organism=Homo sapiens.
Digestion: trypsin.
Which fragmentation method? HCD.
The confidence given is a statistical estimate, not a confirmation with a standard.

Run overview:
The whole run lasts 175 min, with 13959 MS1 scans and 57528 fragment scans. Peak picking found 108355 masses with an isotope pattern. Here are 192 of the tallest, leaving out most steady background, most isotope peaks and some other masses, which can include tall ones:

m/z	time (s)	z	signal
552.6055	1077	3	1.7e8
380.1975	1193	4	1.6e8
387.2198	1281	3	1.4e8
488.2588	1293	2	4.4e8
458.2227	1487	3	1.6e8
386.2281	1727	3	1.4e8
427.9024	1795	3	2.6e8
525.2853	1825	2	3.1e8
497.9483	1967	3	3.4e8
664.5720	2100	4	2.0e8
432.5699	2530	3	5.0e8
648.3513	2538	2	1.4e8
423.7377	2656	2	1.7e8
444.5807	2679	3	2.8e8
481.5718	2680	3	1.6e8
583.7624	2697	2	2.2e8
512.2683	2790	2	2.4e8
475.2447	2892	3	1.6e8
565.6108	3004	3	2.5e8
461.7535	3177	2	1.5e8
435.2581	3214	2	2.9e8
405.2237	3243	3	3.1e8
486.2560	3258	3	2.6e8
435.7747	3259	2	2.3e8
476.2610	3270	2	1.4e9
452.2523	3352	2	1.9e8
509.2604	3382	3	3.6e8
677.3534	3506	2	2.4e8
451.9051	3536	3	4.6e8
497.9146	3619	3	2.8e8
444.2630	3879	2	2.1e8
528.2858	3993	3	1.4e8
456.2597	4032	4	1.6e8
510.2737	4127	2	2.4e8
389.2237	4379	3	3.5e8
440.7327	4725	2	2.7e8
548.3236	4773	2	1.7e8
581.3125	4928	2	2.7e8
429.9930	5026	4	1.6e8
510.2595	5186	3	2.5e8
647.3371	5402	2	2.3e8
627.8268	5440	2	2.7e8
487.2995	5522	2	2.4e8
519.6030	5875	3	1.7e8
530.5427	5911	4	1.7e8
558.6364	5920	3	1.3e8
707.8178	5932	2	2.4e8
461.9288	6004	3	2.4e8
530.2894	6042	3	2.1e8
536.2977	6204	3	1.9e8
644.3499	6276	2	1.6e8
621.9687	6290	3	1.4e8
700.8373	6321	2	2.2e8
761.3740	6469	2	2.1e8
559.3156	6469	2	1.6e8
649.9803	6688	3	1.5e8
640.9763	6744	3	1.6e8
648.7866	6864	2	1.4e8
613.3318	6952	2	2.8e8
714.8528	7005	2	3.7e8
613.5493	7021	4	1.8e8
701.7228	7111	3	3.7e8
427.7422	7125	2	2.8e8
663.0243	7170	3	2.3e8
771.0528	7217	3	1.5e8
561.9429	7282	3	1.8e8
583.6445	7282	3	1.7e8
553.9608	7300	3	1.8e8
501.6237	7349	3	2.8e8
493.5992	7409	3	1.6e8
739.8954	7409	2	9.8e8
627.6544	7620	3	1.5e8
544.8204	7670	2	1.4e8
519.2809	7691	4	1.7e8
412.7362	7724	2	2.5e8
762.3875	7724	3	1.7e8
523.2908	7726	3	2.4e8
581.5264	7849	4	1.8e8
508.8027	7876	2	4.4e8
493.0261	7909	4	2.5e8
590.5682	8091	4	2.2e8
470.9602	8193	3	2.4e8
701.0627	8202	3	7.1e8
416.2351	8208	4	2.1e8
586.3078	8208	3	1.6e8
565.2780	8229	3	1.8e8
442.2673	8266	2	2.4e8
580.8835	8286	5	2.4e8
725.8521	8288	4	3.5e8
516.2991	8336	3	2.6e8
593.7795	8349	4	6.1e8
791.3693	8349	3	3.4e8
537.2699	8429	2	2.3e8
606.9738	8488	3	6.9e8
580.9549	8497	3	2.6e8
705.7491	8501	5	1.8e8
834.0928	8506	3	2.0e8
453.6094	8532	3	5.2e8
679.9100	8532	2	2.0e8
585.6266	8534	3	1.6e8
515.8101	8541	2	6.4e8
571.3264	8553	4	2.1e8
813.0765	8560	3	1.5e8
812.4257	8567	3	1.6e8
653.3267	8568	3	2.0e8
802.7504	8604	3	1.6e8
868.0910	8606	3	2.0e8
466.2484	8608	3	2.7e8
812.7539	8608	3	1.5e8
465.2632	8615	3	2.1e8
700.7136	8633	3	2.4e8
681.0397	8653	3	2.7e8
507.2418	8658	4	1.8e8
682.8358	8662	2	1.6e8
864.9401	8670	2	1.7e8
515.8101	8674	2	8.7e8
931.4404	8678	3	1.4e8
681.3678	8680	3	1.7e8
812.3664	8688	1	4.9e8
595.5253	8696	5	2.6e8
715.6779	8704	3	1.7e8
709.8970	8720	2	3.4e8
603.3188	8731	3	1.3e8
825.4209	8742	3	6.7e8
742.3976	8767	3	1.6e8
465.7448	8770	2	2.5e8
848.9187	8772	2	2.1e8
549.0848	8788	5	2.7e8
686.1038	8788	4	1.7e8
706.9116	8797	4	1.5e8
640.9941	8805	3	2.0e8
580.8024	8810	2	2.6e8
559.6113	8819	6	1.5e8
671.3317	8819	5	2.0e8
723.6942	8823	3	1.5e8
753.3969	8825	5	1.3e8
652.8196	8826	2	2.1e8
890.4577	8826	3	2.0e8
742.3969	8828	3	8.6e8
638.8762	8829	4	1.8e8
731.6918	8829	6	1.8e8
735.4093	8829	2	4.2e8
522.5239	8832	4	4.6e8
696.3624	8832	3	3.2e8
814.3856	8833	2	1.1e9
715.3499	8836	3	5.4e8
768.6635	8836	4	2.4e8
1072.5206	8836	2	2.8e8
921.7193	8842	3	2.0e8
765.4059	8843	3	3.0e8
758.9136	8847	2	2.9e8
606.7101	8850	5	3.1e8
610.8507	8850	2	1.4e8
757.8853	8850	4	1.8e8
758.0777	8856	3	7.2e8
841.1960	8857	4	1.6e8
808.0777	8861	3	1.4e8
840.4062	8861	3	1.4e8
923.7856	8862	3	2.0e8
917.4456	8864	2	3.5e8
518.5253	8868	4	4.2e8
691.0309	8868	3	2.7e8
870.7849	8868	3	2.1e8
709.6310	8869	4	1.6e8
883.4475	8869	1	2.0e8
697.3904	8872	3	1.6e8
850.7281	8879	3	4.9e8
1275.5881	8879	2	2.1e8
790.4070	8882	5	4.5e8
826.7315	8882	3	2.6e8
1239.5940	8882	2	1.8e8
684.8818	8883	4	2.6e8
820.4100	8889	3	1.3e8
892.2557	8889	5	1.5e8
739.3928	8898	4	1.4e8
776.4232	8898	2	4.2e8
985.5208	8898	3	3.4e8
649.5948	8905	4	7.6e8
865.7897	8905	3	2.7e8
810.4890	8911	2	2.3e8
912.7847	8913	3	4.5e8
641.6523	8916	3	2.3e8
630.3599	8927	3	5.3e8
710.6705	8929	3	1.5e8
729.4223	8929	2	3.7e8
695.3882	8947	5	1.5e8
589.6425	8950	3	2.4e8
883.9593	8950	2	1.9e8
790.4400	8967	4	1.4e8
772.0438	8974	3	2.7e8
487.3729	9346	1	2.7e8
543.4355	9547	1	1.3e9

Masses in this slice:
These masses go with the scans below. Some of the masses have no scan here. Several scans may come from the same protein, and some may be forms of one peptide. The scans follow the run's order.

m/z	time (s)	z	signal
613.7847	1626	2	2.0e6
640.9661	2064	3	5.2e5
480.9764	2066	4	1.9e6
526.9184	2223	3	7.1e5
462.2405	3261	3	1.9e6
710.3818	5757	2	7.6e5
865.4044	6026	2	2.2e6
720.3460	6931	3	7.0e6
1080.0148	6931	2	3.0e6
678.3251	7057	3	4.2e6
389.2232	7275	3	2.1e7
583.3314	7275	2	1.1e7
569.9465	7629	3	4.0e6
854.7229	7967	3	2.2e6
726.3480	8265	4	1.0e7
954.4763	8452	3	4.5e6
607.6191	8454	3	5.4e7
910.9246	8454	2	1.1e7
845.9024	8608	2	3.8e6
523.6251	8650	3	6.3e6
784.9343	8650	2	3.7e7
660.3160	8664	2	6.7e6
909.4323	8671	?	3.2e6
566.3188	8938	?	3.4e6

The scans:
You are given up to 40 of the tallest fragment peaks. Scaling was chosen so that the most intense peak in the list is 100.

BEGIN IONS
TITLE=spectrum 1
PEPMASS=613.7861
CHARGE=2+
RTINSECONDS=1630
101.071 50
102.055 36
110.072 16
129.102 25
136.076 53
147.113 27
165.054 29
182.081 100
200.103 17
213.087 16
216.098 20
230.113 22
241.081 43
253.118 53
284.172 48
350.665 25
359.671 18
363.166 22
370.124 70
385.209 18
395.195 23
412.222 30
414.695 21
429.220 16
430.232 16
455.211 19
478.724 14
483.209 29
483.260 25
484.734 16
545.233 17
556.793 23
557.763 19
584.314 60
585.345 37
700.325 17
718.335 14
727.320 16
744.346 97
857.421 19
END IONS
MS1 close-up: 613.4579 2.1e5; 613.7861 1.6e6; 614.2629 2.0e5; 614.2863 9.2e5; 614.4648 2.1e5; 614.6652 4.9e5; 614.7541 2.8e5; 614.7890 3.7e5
Ions assigned:
  182.081 y1 +Y
  253.118 y2 +A
  230.113 b2 +QT
  430.232 b4 +TV
  718.335 b7 +SNS
  363.166 y3-H2O
  213.087 b2-NH3
  412.222 b4-H2O
  700.325 b7-H2O
  101.071 a1
  136.076 immonium Y
Candidates, best first:
#1 QTTVSNSQQAY: 99%

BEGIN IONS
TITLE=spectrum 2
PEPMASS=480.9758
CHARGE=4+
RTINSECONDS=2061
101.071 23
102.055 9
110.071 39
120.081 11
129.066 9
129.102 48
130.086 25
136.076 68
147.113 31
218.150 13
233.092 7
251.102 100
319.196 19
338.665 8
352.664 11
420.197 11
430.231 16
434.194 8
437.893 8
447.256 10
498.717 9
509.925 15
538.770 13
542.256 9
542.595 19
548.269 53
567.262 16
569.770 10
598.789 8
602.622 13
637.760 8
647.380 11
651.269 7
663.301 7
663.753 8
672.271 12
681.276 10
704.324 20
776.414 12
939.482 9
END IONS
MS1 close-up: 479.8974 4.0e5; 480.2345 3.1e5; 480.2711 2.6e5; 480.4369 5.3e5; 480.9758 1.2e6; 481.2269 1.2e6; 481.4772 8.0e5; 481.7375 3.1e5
Ions assigned:
  147.113 y1 +K
  218.150 y2 +A
  319.196 y3 +T
  447.256 y4 +Q
  647.380 y6 +SL
  776.414 y7 +E
  939.482 y8 +Y
  538.770 y9^2 +H
  509.925 y13^3
  548.269 y14^3 +D
  602.622 y15^3 +Y
  637.760 b10^2
  681.276 b11^2 +S
  129.102 y1-H2O
  130.086 y1-NH3
  430.231 y4-NH3
  598.789 y10-NH3^2
  672.271 b11-H2O^2
  251.102 a2
  101.071 immonium Q
  102.055 immonium E
  110.071 immonium H
  136.076 immonium Y
Candidates, best first:
#1 DYDSARHHYESLQTAK: 99%

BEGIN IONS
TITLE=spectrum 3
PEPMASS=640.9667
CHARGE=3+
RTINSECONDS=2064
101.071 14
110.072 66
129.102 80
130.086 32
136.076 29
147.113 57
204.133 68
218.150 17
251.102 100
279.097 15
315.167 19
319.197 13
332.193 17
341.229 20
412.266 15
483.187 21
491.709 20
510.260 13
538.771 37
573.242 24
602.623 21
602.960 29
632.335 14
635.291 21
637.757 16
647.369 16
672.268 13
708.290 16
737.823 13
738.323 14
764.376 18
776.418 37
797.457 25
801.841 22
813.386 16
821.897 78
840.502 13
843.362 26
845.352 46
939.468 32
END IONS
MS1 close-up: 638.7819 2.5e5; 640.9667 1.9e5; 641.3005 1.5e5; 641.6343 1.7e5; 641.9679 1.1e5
Same neutral mass as scan 2, in a different charge state and at about the same time. Recurring here: scan 2's y1, y2, y3, y6, y7, y8, y9^2 and y15^3.
Ions assigned:
  147.113 y1 +K
  218.150 y2 +A
  319.197 y3 +T
  647.369 y6 +SLQ
  776.418 y7 +E
  939.468 y8 +Y
  538.771 y9^2 +H
  764.376 y13^2
  821.897 y14^2 +D
  602.623 y15^3 +Y
  279.097 b2 +DY
  708.290 b6
  845.352 b7 +H
  491.709 b8^2 +H
  573.242 b9^2 +Y
  637.757 b10^2 +E
  737.823 b12^2 +SL
  801.841 b13^2 +Q
  129.102 y1-H2O
  130.086 y1-NH3
  813.386 y14-NH3^2
  672.268 b11-H2O^2
  843.362 b14-H2O^2
  251.102 a2
  635.291 p-NH3^3
  101.071 immonium Q
  110.072 immonium H
  136.076 immonium Y
  602.960 y15^3 M+1
  738.323 b12^2 M+1
Candidates, best first:
#1 DYDSARHHYESLQTAK: 98%

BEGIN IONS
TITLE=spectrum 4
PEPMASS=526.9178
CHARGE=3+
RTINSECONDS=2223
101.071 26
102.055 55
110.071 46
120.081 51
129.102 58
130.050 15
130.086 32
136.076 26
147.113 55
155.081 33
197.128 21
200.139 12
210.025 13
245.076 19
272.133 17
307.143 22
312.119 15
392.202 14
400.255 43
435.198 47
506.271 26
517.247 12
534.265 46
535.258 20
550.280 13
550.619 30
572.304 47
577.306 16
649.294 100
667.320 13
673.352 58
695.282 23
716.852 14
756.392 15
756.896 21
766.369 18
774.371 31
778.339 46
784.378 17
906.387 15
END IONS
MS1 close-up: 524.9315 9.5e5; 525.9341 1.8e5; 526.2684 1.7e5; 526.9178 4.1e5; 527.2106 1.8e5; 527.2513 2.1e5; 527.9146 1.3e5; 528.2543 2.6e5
Ions assigned:
  147.113 y1 +K
  400.255 y4 +GPV
  572.304 y6 +GD
  673.352 y7 +T
  272.133 b2 +RD
  435.198 b3 +Y
  534.265 b4 +V
  649.294 b5 +D
  778.339 b6 +E
  906.387 b7 +Q
  129.102 y1-H2O
  130.086 y1-NH3
  784.378 y8-NH3
  392.202 y8-H2O^2
  506.271 a4
  155.081 internal GP
  197.128 internal PV
  245.076 internal DE
  101.071 immonium Q
  102.055 immonium E
  136.076 immonium Y
Candidates, best first:
#1 RDYVDEQTGDGPVK: 99%

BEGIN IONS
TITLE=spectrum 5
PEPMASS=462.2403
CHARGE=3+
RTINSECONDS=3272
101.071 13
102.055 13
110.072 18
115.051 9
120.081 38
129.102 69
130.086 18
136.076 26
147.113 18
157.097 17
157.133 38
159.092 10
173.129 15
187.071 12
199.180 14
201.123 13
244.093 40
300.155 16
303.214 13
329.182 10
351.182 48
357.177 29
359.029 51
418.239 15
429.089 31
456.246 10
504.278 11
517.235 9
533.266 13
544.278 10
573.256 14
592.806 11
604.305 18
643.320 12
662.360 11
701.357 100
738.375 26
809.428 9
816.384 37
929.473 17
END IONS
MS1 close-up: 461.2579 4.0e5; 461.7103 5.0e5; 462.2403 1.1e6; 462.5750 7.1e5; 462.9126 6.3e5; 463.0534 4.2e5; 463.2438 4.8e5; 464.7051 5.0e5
Ions assigned:
  147.113 y1 +K
  303.214 y2 +R
  418.239 y3 +D
  533.266 y4 +D
  604.305 y5 +A
  701.357 y6 +P
  351.182 y6^2
  816.384 y7 +D
  929.473 y8 +I
  643.320 y12^2
  157.097 b2 +VG
  456.246 b5 +GEL
  130.086 y1-NH3
  129.102 a2
  115.051 internal GG
  187.071 internal GE
  244.093 internal GGE
  300.155 internal GEL
  357.177 internal GGEL
  102.055 immonium E
Candidates, best first:
#1 VGGELIDPADDRK: 99%

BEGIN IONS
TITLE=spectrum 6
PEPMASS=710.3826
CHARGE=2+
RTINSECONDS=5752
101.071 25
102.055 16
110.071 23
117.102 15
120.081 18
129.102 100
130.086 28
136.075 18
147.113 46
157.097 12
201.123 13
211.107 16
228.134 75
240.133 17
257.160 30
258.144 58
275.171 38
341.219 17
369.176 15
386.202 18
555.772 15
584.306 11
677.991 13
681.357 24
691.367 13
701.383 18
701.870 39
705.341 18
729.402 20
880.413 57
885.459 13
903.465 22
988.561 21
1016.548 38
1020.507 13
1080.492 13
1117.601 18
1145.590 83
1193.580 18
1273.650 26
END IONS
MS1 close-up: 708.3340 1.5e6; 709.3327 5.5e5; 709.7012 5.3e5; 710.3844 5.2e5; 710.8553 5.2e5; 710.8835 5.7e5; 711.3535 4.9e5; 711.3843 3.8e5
Ions assigned:
  147.113 y1 +K
  275.171 y2 +Q
  691.367 y6
  729.402 b6
  903.465 b8 +SS
  1016.548 b9 +I
  1145.590 b10 +E
  1273.650 b11 +Q
  129.102 y1-H2O
  130.086 y1-NH3
  257.160 y2-H2O
  258.144 y2-NH3
  386.202 y3-H2O
  885.459 b8-H2O
  988.561 a9
  1117.601 a10
  701.870 p-NH3^2
  201.123 internal IS
  101.071 immonium Q
  102.055 immonium E
Candidates, best first:
#1 SSWRVISSIEQK: 90%

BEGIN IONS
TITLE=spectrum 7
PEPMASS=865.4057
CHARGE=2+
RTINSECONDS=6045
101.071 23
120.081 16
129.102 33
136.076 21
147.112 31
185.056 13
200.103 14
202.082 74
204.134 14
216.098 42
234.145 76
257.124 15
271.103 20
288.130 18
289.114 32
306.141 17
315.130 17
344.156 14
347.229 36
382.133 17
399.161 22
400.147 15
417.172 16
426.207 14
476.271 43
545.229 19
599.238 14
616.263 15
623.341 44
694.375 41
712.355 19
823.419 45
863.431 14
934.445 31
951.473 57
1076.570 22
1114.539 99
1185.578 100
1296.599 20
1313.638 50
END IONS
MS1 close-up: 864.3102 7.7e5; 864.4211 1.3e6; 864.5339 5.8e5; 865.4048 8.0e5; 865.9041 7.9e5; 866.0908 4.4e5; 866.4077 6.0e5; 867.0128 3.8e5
Ions assigned:
  147.112 y1 +K
  234.145 y2 +S
  347.229 y3 +I
  476.271 y4 +E
  623.341 y5 +F
  694.375 y6 +A
  823.419 y7 +E
  951.473 y8 +Q
  1114.539 y9 +Y
  1185.578 y10 +A
  1313.638 y11 +Q
  202.082 b2 +SN
  289.114 b3 +S
  417.172 b4 +Q
  545.229 b5 +Q
  616.263 b6 +A
  129.102 y1-H2O
  934.445 y8-NH3
  1296.599 y11-NH3
  185.056 b2-NH3
  271.103 b3-H2O
  399.161 b4-H2O
  400.147 b4-NH3
  599.238 b6-NH3
  200.103 internal QA
  216.098 internal SQ
  257.124 internal QQ
  344.156 internal SQQ
  101.071 immonium Q
  120.081 immonium F
  136.076 immonium Y
Candidates, best first:
#1 SNSQQAYQEAFEISK: 99%

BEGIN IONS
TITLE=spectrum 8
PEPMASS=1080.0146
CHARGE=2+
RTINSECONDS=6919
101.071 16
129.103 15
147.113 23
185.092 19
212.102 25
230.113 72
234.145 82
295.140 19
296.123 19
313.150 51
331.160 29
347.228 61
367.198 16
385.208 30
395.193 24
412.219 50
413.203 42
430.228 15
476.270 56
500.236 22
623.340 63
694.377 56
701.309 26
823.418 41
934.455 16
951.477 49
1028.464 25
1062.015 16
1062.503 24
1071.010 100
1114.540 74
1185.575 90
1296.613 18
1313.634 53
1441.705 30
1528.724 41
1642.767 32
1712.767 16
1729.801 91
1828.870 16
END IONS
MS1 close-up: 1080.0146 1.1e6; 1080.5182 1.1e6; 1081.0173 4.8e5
Against scan 7, this peptide measures about 429.22 Da heavier. Recurring here: scan 7's y4, y5, y6, y7, y8, y9, y10 and y11.
Ions assigned:
  147.113 y1 +K
  234.145 y2 +S
  347.228 y3 +I
  476.270 y4 +E
  623.340 y5 +F
  694.377 y6 +A
  823.418 y7 +E
  951.477 y8 +Q
  1114.540 y9 +Y
  1185.575 y10 +A
  1313.634 y11 +Q
  1441.705 y12 +Q
  1528.724 y13 +S
  1642.767 y14 +N
  1729.801 y15 +S
  1828.870 y16 +V
  230.113 b2 +QT
  331.160 b3 +T
  430.228 b4 +V
  129.103 y1-H2O
  934.455 y8-NH3
  1296.613 y11-NH3
  1712.767 y15-NH3
  212.102 b2-H2O
  313.150 b3-H2O
  412.219 b4-H2O
  413.203 b4-NH3
  500.236 b5-NH3
  701.309 b7-NH3
  1028.464 b10-NH3
  101.071 a1
  1071.010 p-H2O^2
Candidates, best first:
#1 QTTVSNSQQAYQEAFEISK: 99%

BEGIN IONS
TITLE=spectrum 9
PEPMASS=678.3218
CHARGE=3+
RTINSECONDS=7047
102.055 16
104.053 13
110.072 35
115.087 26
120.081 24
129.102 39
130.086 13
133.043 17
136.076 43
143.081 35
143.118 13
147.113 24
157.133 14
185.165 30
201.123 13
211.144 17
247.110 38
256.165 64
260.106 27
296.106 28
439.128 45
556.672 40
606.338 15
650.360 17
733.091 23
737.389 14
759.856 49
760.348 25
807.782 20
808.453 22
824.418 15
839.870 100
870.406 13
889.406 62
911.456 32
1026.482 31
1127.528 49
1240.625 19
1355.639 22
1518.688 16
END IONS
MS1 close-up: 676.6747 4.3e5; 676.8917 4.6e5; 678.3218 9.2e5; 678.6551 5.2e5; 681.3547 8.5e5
Ions assigned:
  147.113 y1 +K
  650.360 y5
  737.389 y6 +S
  824.418 y7 +S
  911.456 y8 +S
  1026.482 y9 +D
  1127.528 y10 +T
  1240.625 y11 +L
  1355.639 y12 +D
  759.856 y13^2 +Y
  839.870 y14^2 +C[+57.0215]
  889.406 y15^2 +V
  143.081 b2 +AA
  256.165 b3 +I
  129.102 y1-H2O
  130.086 y1-NH3
  201.123 y2-NH3
  115.087 a2
  260.106 internal VC[+57.0215]
  439.128 internal C[+57.0215]YD
  102.055 immonium E
  120.081 immonium F
  133.043 immonium C(cam)
  136.076 immonium Y
Candidates, best first:
#1 AAIVC[+57.0215]YDLTDSSSFERAK: 90%

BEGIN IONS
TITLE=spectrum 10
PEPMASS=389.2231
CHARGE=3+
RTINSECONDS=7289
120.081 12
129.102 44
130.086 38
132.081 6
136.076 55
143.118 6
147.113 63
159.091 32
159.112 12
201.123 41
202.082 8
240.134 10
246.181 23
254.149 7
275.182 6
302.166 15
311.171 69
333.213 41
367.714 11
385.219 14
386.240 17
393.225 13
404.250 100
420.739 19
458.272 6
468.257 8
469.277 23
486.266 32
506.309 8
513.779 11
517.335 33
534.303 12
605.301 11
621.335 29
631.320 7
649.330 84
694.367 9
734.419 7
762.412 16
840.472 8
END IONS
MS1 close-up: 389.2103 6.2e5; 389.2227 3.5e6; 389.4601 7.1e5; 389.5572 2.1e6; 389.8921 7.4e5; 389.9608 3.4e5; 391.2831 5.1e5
Ions assigned:
  147.113 y1 +K
  246.181 y2 +V
  333.213 y3 +S
  404.250 y4 +A
  517.335 y5 +L
  469.277 y8^2 +RTY
  385.219 b3 +DLR
  486.266 b4 +T
  649.330 b5 +Y
  762.412 b6 +L
  129.102 y1-H2O
  130.086 y1-NH3
  386.240 y4-H2O
  468.257 b4-H2O
  631.320 b5-H2O
  201.123 a2
  458.272 a4
  621.335 a5
  734.419 a6
  534.303 internal LRTY
  136.076 immonium Y
Candidates, best first:
#1 DLRTYLASVK: 99%

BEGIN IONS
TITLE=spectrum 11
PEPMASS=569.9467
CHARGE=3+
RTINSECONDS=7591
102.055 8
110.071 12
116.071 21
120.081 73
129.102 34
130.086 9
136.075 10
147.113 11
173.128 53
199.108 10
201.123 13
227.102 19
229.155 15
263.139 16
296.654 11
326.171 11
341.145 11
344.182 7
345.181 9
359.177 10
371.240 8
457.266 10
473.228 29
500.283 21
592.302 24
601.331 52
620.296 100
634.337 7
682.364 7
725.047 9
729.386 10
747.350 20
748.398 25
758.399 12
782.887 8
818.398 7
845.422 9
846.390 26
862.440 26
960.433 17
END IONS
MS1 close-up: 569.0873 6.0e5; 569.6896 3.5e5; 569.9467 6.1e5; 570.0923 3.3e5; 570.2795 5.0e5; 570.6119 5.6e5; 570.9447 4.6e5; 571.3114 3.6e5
Ions assigned:
  116.071 y1 +P
  371.240 y3 +RV
  500.283 y4 +E
  601.331 y5 +T
  748.398 y6 +F
  862.440 y7 +N
  473.228 b4
  620.296 b5 +F
  359.177 b6^2 +P
  846.390 b7 +E
  960.433 b8 +N
  747.350 b12^2
  845.422 y7-NH3
  592.302 a5
  818.398 a7
  199.108 internal PE-CO
  227.102 internal PE
  341.145 internal PEN
  102.055 immonium E
  120.081 immonium F
Candidates, best first:
#1 C[+57.0215]RGVFPENFTERVP: 99%

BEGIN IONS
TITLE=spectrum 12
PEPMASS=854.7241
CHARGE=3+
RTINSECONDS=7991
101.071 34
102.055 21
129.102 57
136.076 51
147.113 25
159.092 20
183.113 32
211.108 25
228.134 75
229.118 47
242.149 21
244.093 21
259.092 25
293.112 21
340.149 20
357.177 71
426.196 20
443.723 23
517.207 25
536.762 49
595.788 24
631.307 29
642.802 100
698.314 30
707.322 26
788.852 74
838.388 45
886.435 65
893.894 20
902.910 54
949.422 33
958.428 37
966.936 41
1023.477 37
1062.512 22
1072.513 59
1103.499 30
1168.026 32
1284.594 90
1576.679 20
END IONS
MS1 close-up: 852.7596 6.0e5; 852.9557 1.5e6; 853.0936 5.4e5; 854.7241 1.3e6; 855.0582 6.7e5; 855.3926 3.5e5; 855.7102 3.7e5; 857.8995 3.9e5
Ions assigned:
  147.113 y1 +K
  886.435 y8
  443.723 y8^2
  1072.513 y9 +W
  536.762 y9^2
  1284.594 y11 +PD
  642.802 y11^2
  707.322 y12^2 +E
  788.852 y13^2 +Y
  838.388 y14^2 +V
  902.910 y15^2 +E
  966.936 y16^2 +Q
  1023.477 y17^2 +L
  1103.499 y18^2 +C[+57.0215]
  1168.026 y19^2 +E
  228.134 b2 +LN
  357.177 b3 +E
  517.207 b4 +C[+57.0215]
  129.102 y1-H2O
  698.314 y12-H2O^2
  893.894 y15-H2O^2
  958.428 y16-NH3^2
  211.108 b2-NH3
  340.149 b3-NH3
  229.118 internal EV
  242.149 internal LQ
  244.093 internal NE
  293.112 internal YE
  101.071 immonium Q
  102.055 immonium E
  136.076 immonium Y
  159.092 immonium W
Candidates, best first:
#1 LNEC[+57.0215]LQEVYEPDWPGRDEANK: 99%

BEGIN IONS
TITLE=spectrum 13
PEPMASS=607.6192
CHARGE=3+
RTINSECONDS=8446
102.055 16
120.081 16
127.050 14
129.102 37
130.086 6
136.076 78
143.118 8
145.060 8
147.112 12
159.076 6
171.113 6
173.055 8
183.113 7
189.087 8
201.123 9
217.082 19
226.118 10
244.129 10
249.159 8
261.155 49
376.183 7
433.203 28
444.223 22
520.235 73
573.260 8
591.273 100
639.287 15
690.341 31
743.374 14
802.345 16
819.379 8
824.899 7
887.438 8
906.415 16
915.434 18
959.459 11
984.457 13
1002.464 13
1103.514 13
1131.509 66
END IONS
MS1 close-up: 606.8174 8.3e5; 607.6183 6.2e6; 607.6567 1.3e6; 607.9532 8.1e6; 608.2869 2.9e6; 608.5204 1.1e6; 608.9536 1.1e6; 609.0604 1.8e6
Ions assigned:
  147.112 y1 +K
  261.155 y2 +N
  376.183 y3 +D
  433.203 y4 +G
  520.235 y5 +S
  591.273 y6 +A
  690.341 y7 +V
  819.379 y8 +E
  906.415 y9 +S
  743.374 y13^2
  824.899 y14^2 +Y
  173.055 b2 +GD
  639.287 b5 +YFR
  802.345 b6 +Y
  915.434 b7 +L
  1002.464 b8 +S
  1131.509 b9 +E
  129.102 y1-H2O
  130.086 y1-NH3
  244.129 y2-NH3
  573.260 y6-H2O
  984.457 b8-H2O
  145.060 a2
  887.438 a7
  1103.514 a9
  143.118 internal VA-CO
  159.076 internal AS
  171.113 internal VA
  183.113 internal LS-H2O
  189.087 internal SE-CO
  201.123 internal LS
  217.082 internal SE
  102.055 immonium E
  120.081 immonium F
  136.076 immonium Y
Candidates, best first:
#1 GDYFRYLSEVASGDNK: 99%

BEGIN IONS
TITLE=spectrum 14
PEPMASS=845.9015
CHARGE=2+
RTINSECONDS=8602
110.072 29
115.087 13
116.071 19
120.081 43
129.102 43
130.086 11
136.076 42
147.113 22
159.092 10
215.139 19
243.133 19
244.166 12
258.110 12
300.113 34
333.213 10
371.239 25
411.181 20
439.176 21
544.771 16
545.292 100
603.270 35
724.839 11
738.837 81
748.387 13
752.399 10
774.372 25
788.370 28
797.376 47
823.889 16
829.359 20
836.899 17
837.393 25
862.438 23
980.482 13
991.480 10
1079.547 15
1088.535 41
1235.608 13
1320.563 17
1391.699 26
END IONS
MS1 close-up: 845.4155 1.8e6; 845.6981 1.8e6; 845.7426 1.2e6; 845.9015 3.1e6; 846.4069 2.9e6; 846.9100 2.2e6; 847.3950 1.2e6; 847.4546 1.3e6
Relative to scan 11, this peptide measures about 17.03 Da lighter. The peaks in common include scan 11's y1, y3 and y7. Shifted by that mass, divided by the ion's charge: scan 11's b5 to 603.270, b7 to 829.359, b12^2 to 738.837.
Ions assigned:
  116.071 y1 +P
  215.139 y2 +V
  371.239 y3 +R
  862.438 y7
  991.480 y8 +E
  1088.535 y9 +P
  544.771 y9^2
  1235.608 y10 +F
  1391.699 y12 +GV
  300.113 b2 +C[+39.9949]R
  603.270 b5 +GVF
  829.359 b7 +PE
  1320.563 b11
  738.837 b12^2 +R
  788.370 b13^2 +V
  439.176 b4-NH3
  836.899 p-H2O^2
  837.393 p-NH3^2
  120.081 immonium F
Candidates, best first:
#1 C[+39.9949]RGVFPENFTERVP: 75%

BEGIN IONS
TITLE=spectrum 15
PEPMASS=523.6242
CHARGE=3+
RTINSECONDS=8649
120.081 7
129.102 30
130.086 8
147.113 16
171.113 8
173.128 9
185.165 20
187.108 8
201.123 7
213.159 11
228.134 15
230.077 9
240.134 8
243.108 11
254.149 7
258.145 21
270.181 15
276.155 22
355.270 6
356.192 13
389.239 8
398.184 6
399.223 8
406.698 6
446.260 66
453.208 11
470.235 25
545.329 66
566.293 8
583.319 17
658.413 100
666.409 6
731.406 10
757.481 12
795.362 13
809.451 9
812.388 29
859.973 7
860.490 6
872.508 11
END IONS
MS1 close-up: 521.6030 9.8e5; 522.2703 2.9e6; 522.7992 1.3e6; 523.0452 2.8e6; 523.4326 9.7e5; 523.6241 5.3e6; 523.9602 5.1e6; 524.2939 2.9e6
Ions assigned:
  147.113 y1 +K
  276.155 y2 +E
  389.239 y3 +L
  446.260 y4 +G
  545.329 y5 +V
  658.413 y6 +L
  757.481 y7 +V
  872.508 y8 +D
  228.134 b2 +LN
  356.192 b3 +Q
  470.235 b4 +N
  583.319 b5 +L
  812.388 b7 +ND
  129.102 y1-H2O
  130.086 y1-NH3
  258.145 y2-H2O
  453.208 b4-NH3
  566.293 b5-NH3
  795.362 b7-NH3
  171.113 internal GL
  185.165 internal VL-CO
  213.159 internal VL
  230.077 internal ND
  243.108 internal NQ
  270.181 internal LVG
  399.223 internal VGLE
Candidates, best first:
#1 LNQNLNDVLVGLEK: 99%

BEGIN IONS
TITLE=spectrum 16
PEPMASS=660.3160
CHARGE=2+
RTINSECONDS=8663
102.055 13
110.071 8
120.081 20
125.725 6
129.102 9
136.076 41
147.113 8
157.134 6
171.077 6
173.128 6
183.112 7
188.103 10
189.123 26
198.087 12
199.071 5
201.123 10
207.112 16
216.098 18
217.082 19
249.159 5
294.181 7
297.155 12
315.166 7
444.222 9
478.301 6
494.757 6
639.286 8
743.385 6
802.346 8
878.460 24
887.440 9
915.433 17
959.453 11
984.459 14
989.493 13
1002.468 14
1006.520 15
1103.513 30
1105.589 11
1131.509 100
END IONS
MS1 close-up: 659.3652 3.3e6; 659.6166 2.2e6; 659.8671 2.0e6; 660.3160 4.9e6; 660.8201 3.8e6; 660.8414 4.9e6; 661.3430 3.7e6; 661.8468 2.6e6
Compared with scan 13, this peptide measures about 501.22 Da lighter. The peaks in common include scan 13's b5, b6, b7, b8 and b9. Moved by the same mass: that scan's y7 to 189.123 (y2 here).
Ions assigned:
  189.123 y2 +VA
  639.286 b5
  802.346 b6 +Y
  915.433 b7 +L
  1002.468 b8 +S
  1131.509 b9 +E
  984.459 b8-H2O
  887.440 a7
  1103.513 a9
  173.128 internal LS-CO
  183.112 internal LS-H2O
  199.071 internal SE-H2O
  201.123 internal LS
  217.082 internal SE
  102.055 immonium E
  120.081 immonium F
  136.076 immonium Y
Candidates, best first:
#1 GDYFRYLSEVA: 99%

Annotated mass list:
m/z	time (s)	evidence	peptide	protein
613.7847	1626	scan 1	QTTVSNSQQAY	YWHAB
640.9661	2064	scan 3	DYDSARHHYESLQTAK	BIN1
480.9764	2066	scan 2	DYDSARHHYESLQTAK	BIN1
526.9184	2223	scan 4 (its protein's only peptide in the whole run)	RDYVDEQTGDGPVK	VPS50 (rests on one peptide)
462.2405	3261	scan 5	VGGELIDPADDRK	USP9X
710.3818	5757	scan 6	SSWRVISSIEQK	YWHAB (or a close relative)
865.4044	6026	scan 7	SNSQQAYQEAFEISK	YWHAB
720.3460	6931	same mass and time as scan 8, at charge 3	QTTVSNSQQAYQEAFEISK	YWHAB
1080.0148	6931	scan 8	QTTVSNSQQAYQEAFEISK	YWHAB
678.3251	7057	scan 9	AAIVC[+57.0215]YDLTDSSSFERAK	RAB24
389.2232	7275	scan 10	DLRTYLASVK	BIN1
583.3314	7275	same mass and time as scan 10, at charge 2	DLRTYLASVK	BIN1
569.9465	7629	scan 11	C[+57.0215]RGVFPENFTERVP	BIN1
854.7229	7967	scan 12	LNEC[+57.0215]LQEVYEPDWPGRDEANK	BIN1
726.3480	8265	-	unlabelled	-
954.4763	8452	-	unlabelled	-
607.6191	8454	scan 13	GDYFRYLSEVASGDNK	YWHAB
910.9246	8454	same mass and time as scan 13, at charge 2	GDYFRYLSEVASGDNK	YWHAB
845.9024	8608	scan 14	C[+39.9949]RGVFPENFTERVP (uncertain)	BIN1, if the peptide is right
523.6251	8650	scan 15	LNQNLNDVLVGLEK	BIN1
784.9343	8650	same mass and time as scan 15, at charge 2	LNQNLNDVLVGLEK	BIN1
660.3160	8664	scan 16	GDYFRYLSEVA	YWHAB
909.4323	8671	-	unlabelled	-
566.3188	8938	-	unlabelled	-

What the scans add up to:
- Scans 1, 6, 7, 8, 13 and 16: 6 peptides of 14-3-3 protein beta/alpha (YWHAB, P31946). These scans cover residues 59-70 and 125-159 of its 246 residues. 1 of the peptides could also come from a close relative.
- Scans 2, 3, 10, 11, 12 and 15: 5 peptides of Myc box-dependent-interacting protein 1 (BIN1, O00499). These scans cover residues 64-73, 82-102, 149-164, 259-272 and 580-593 of its 593 residues. Scan 14 may belong here too.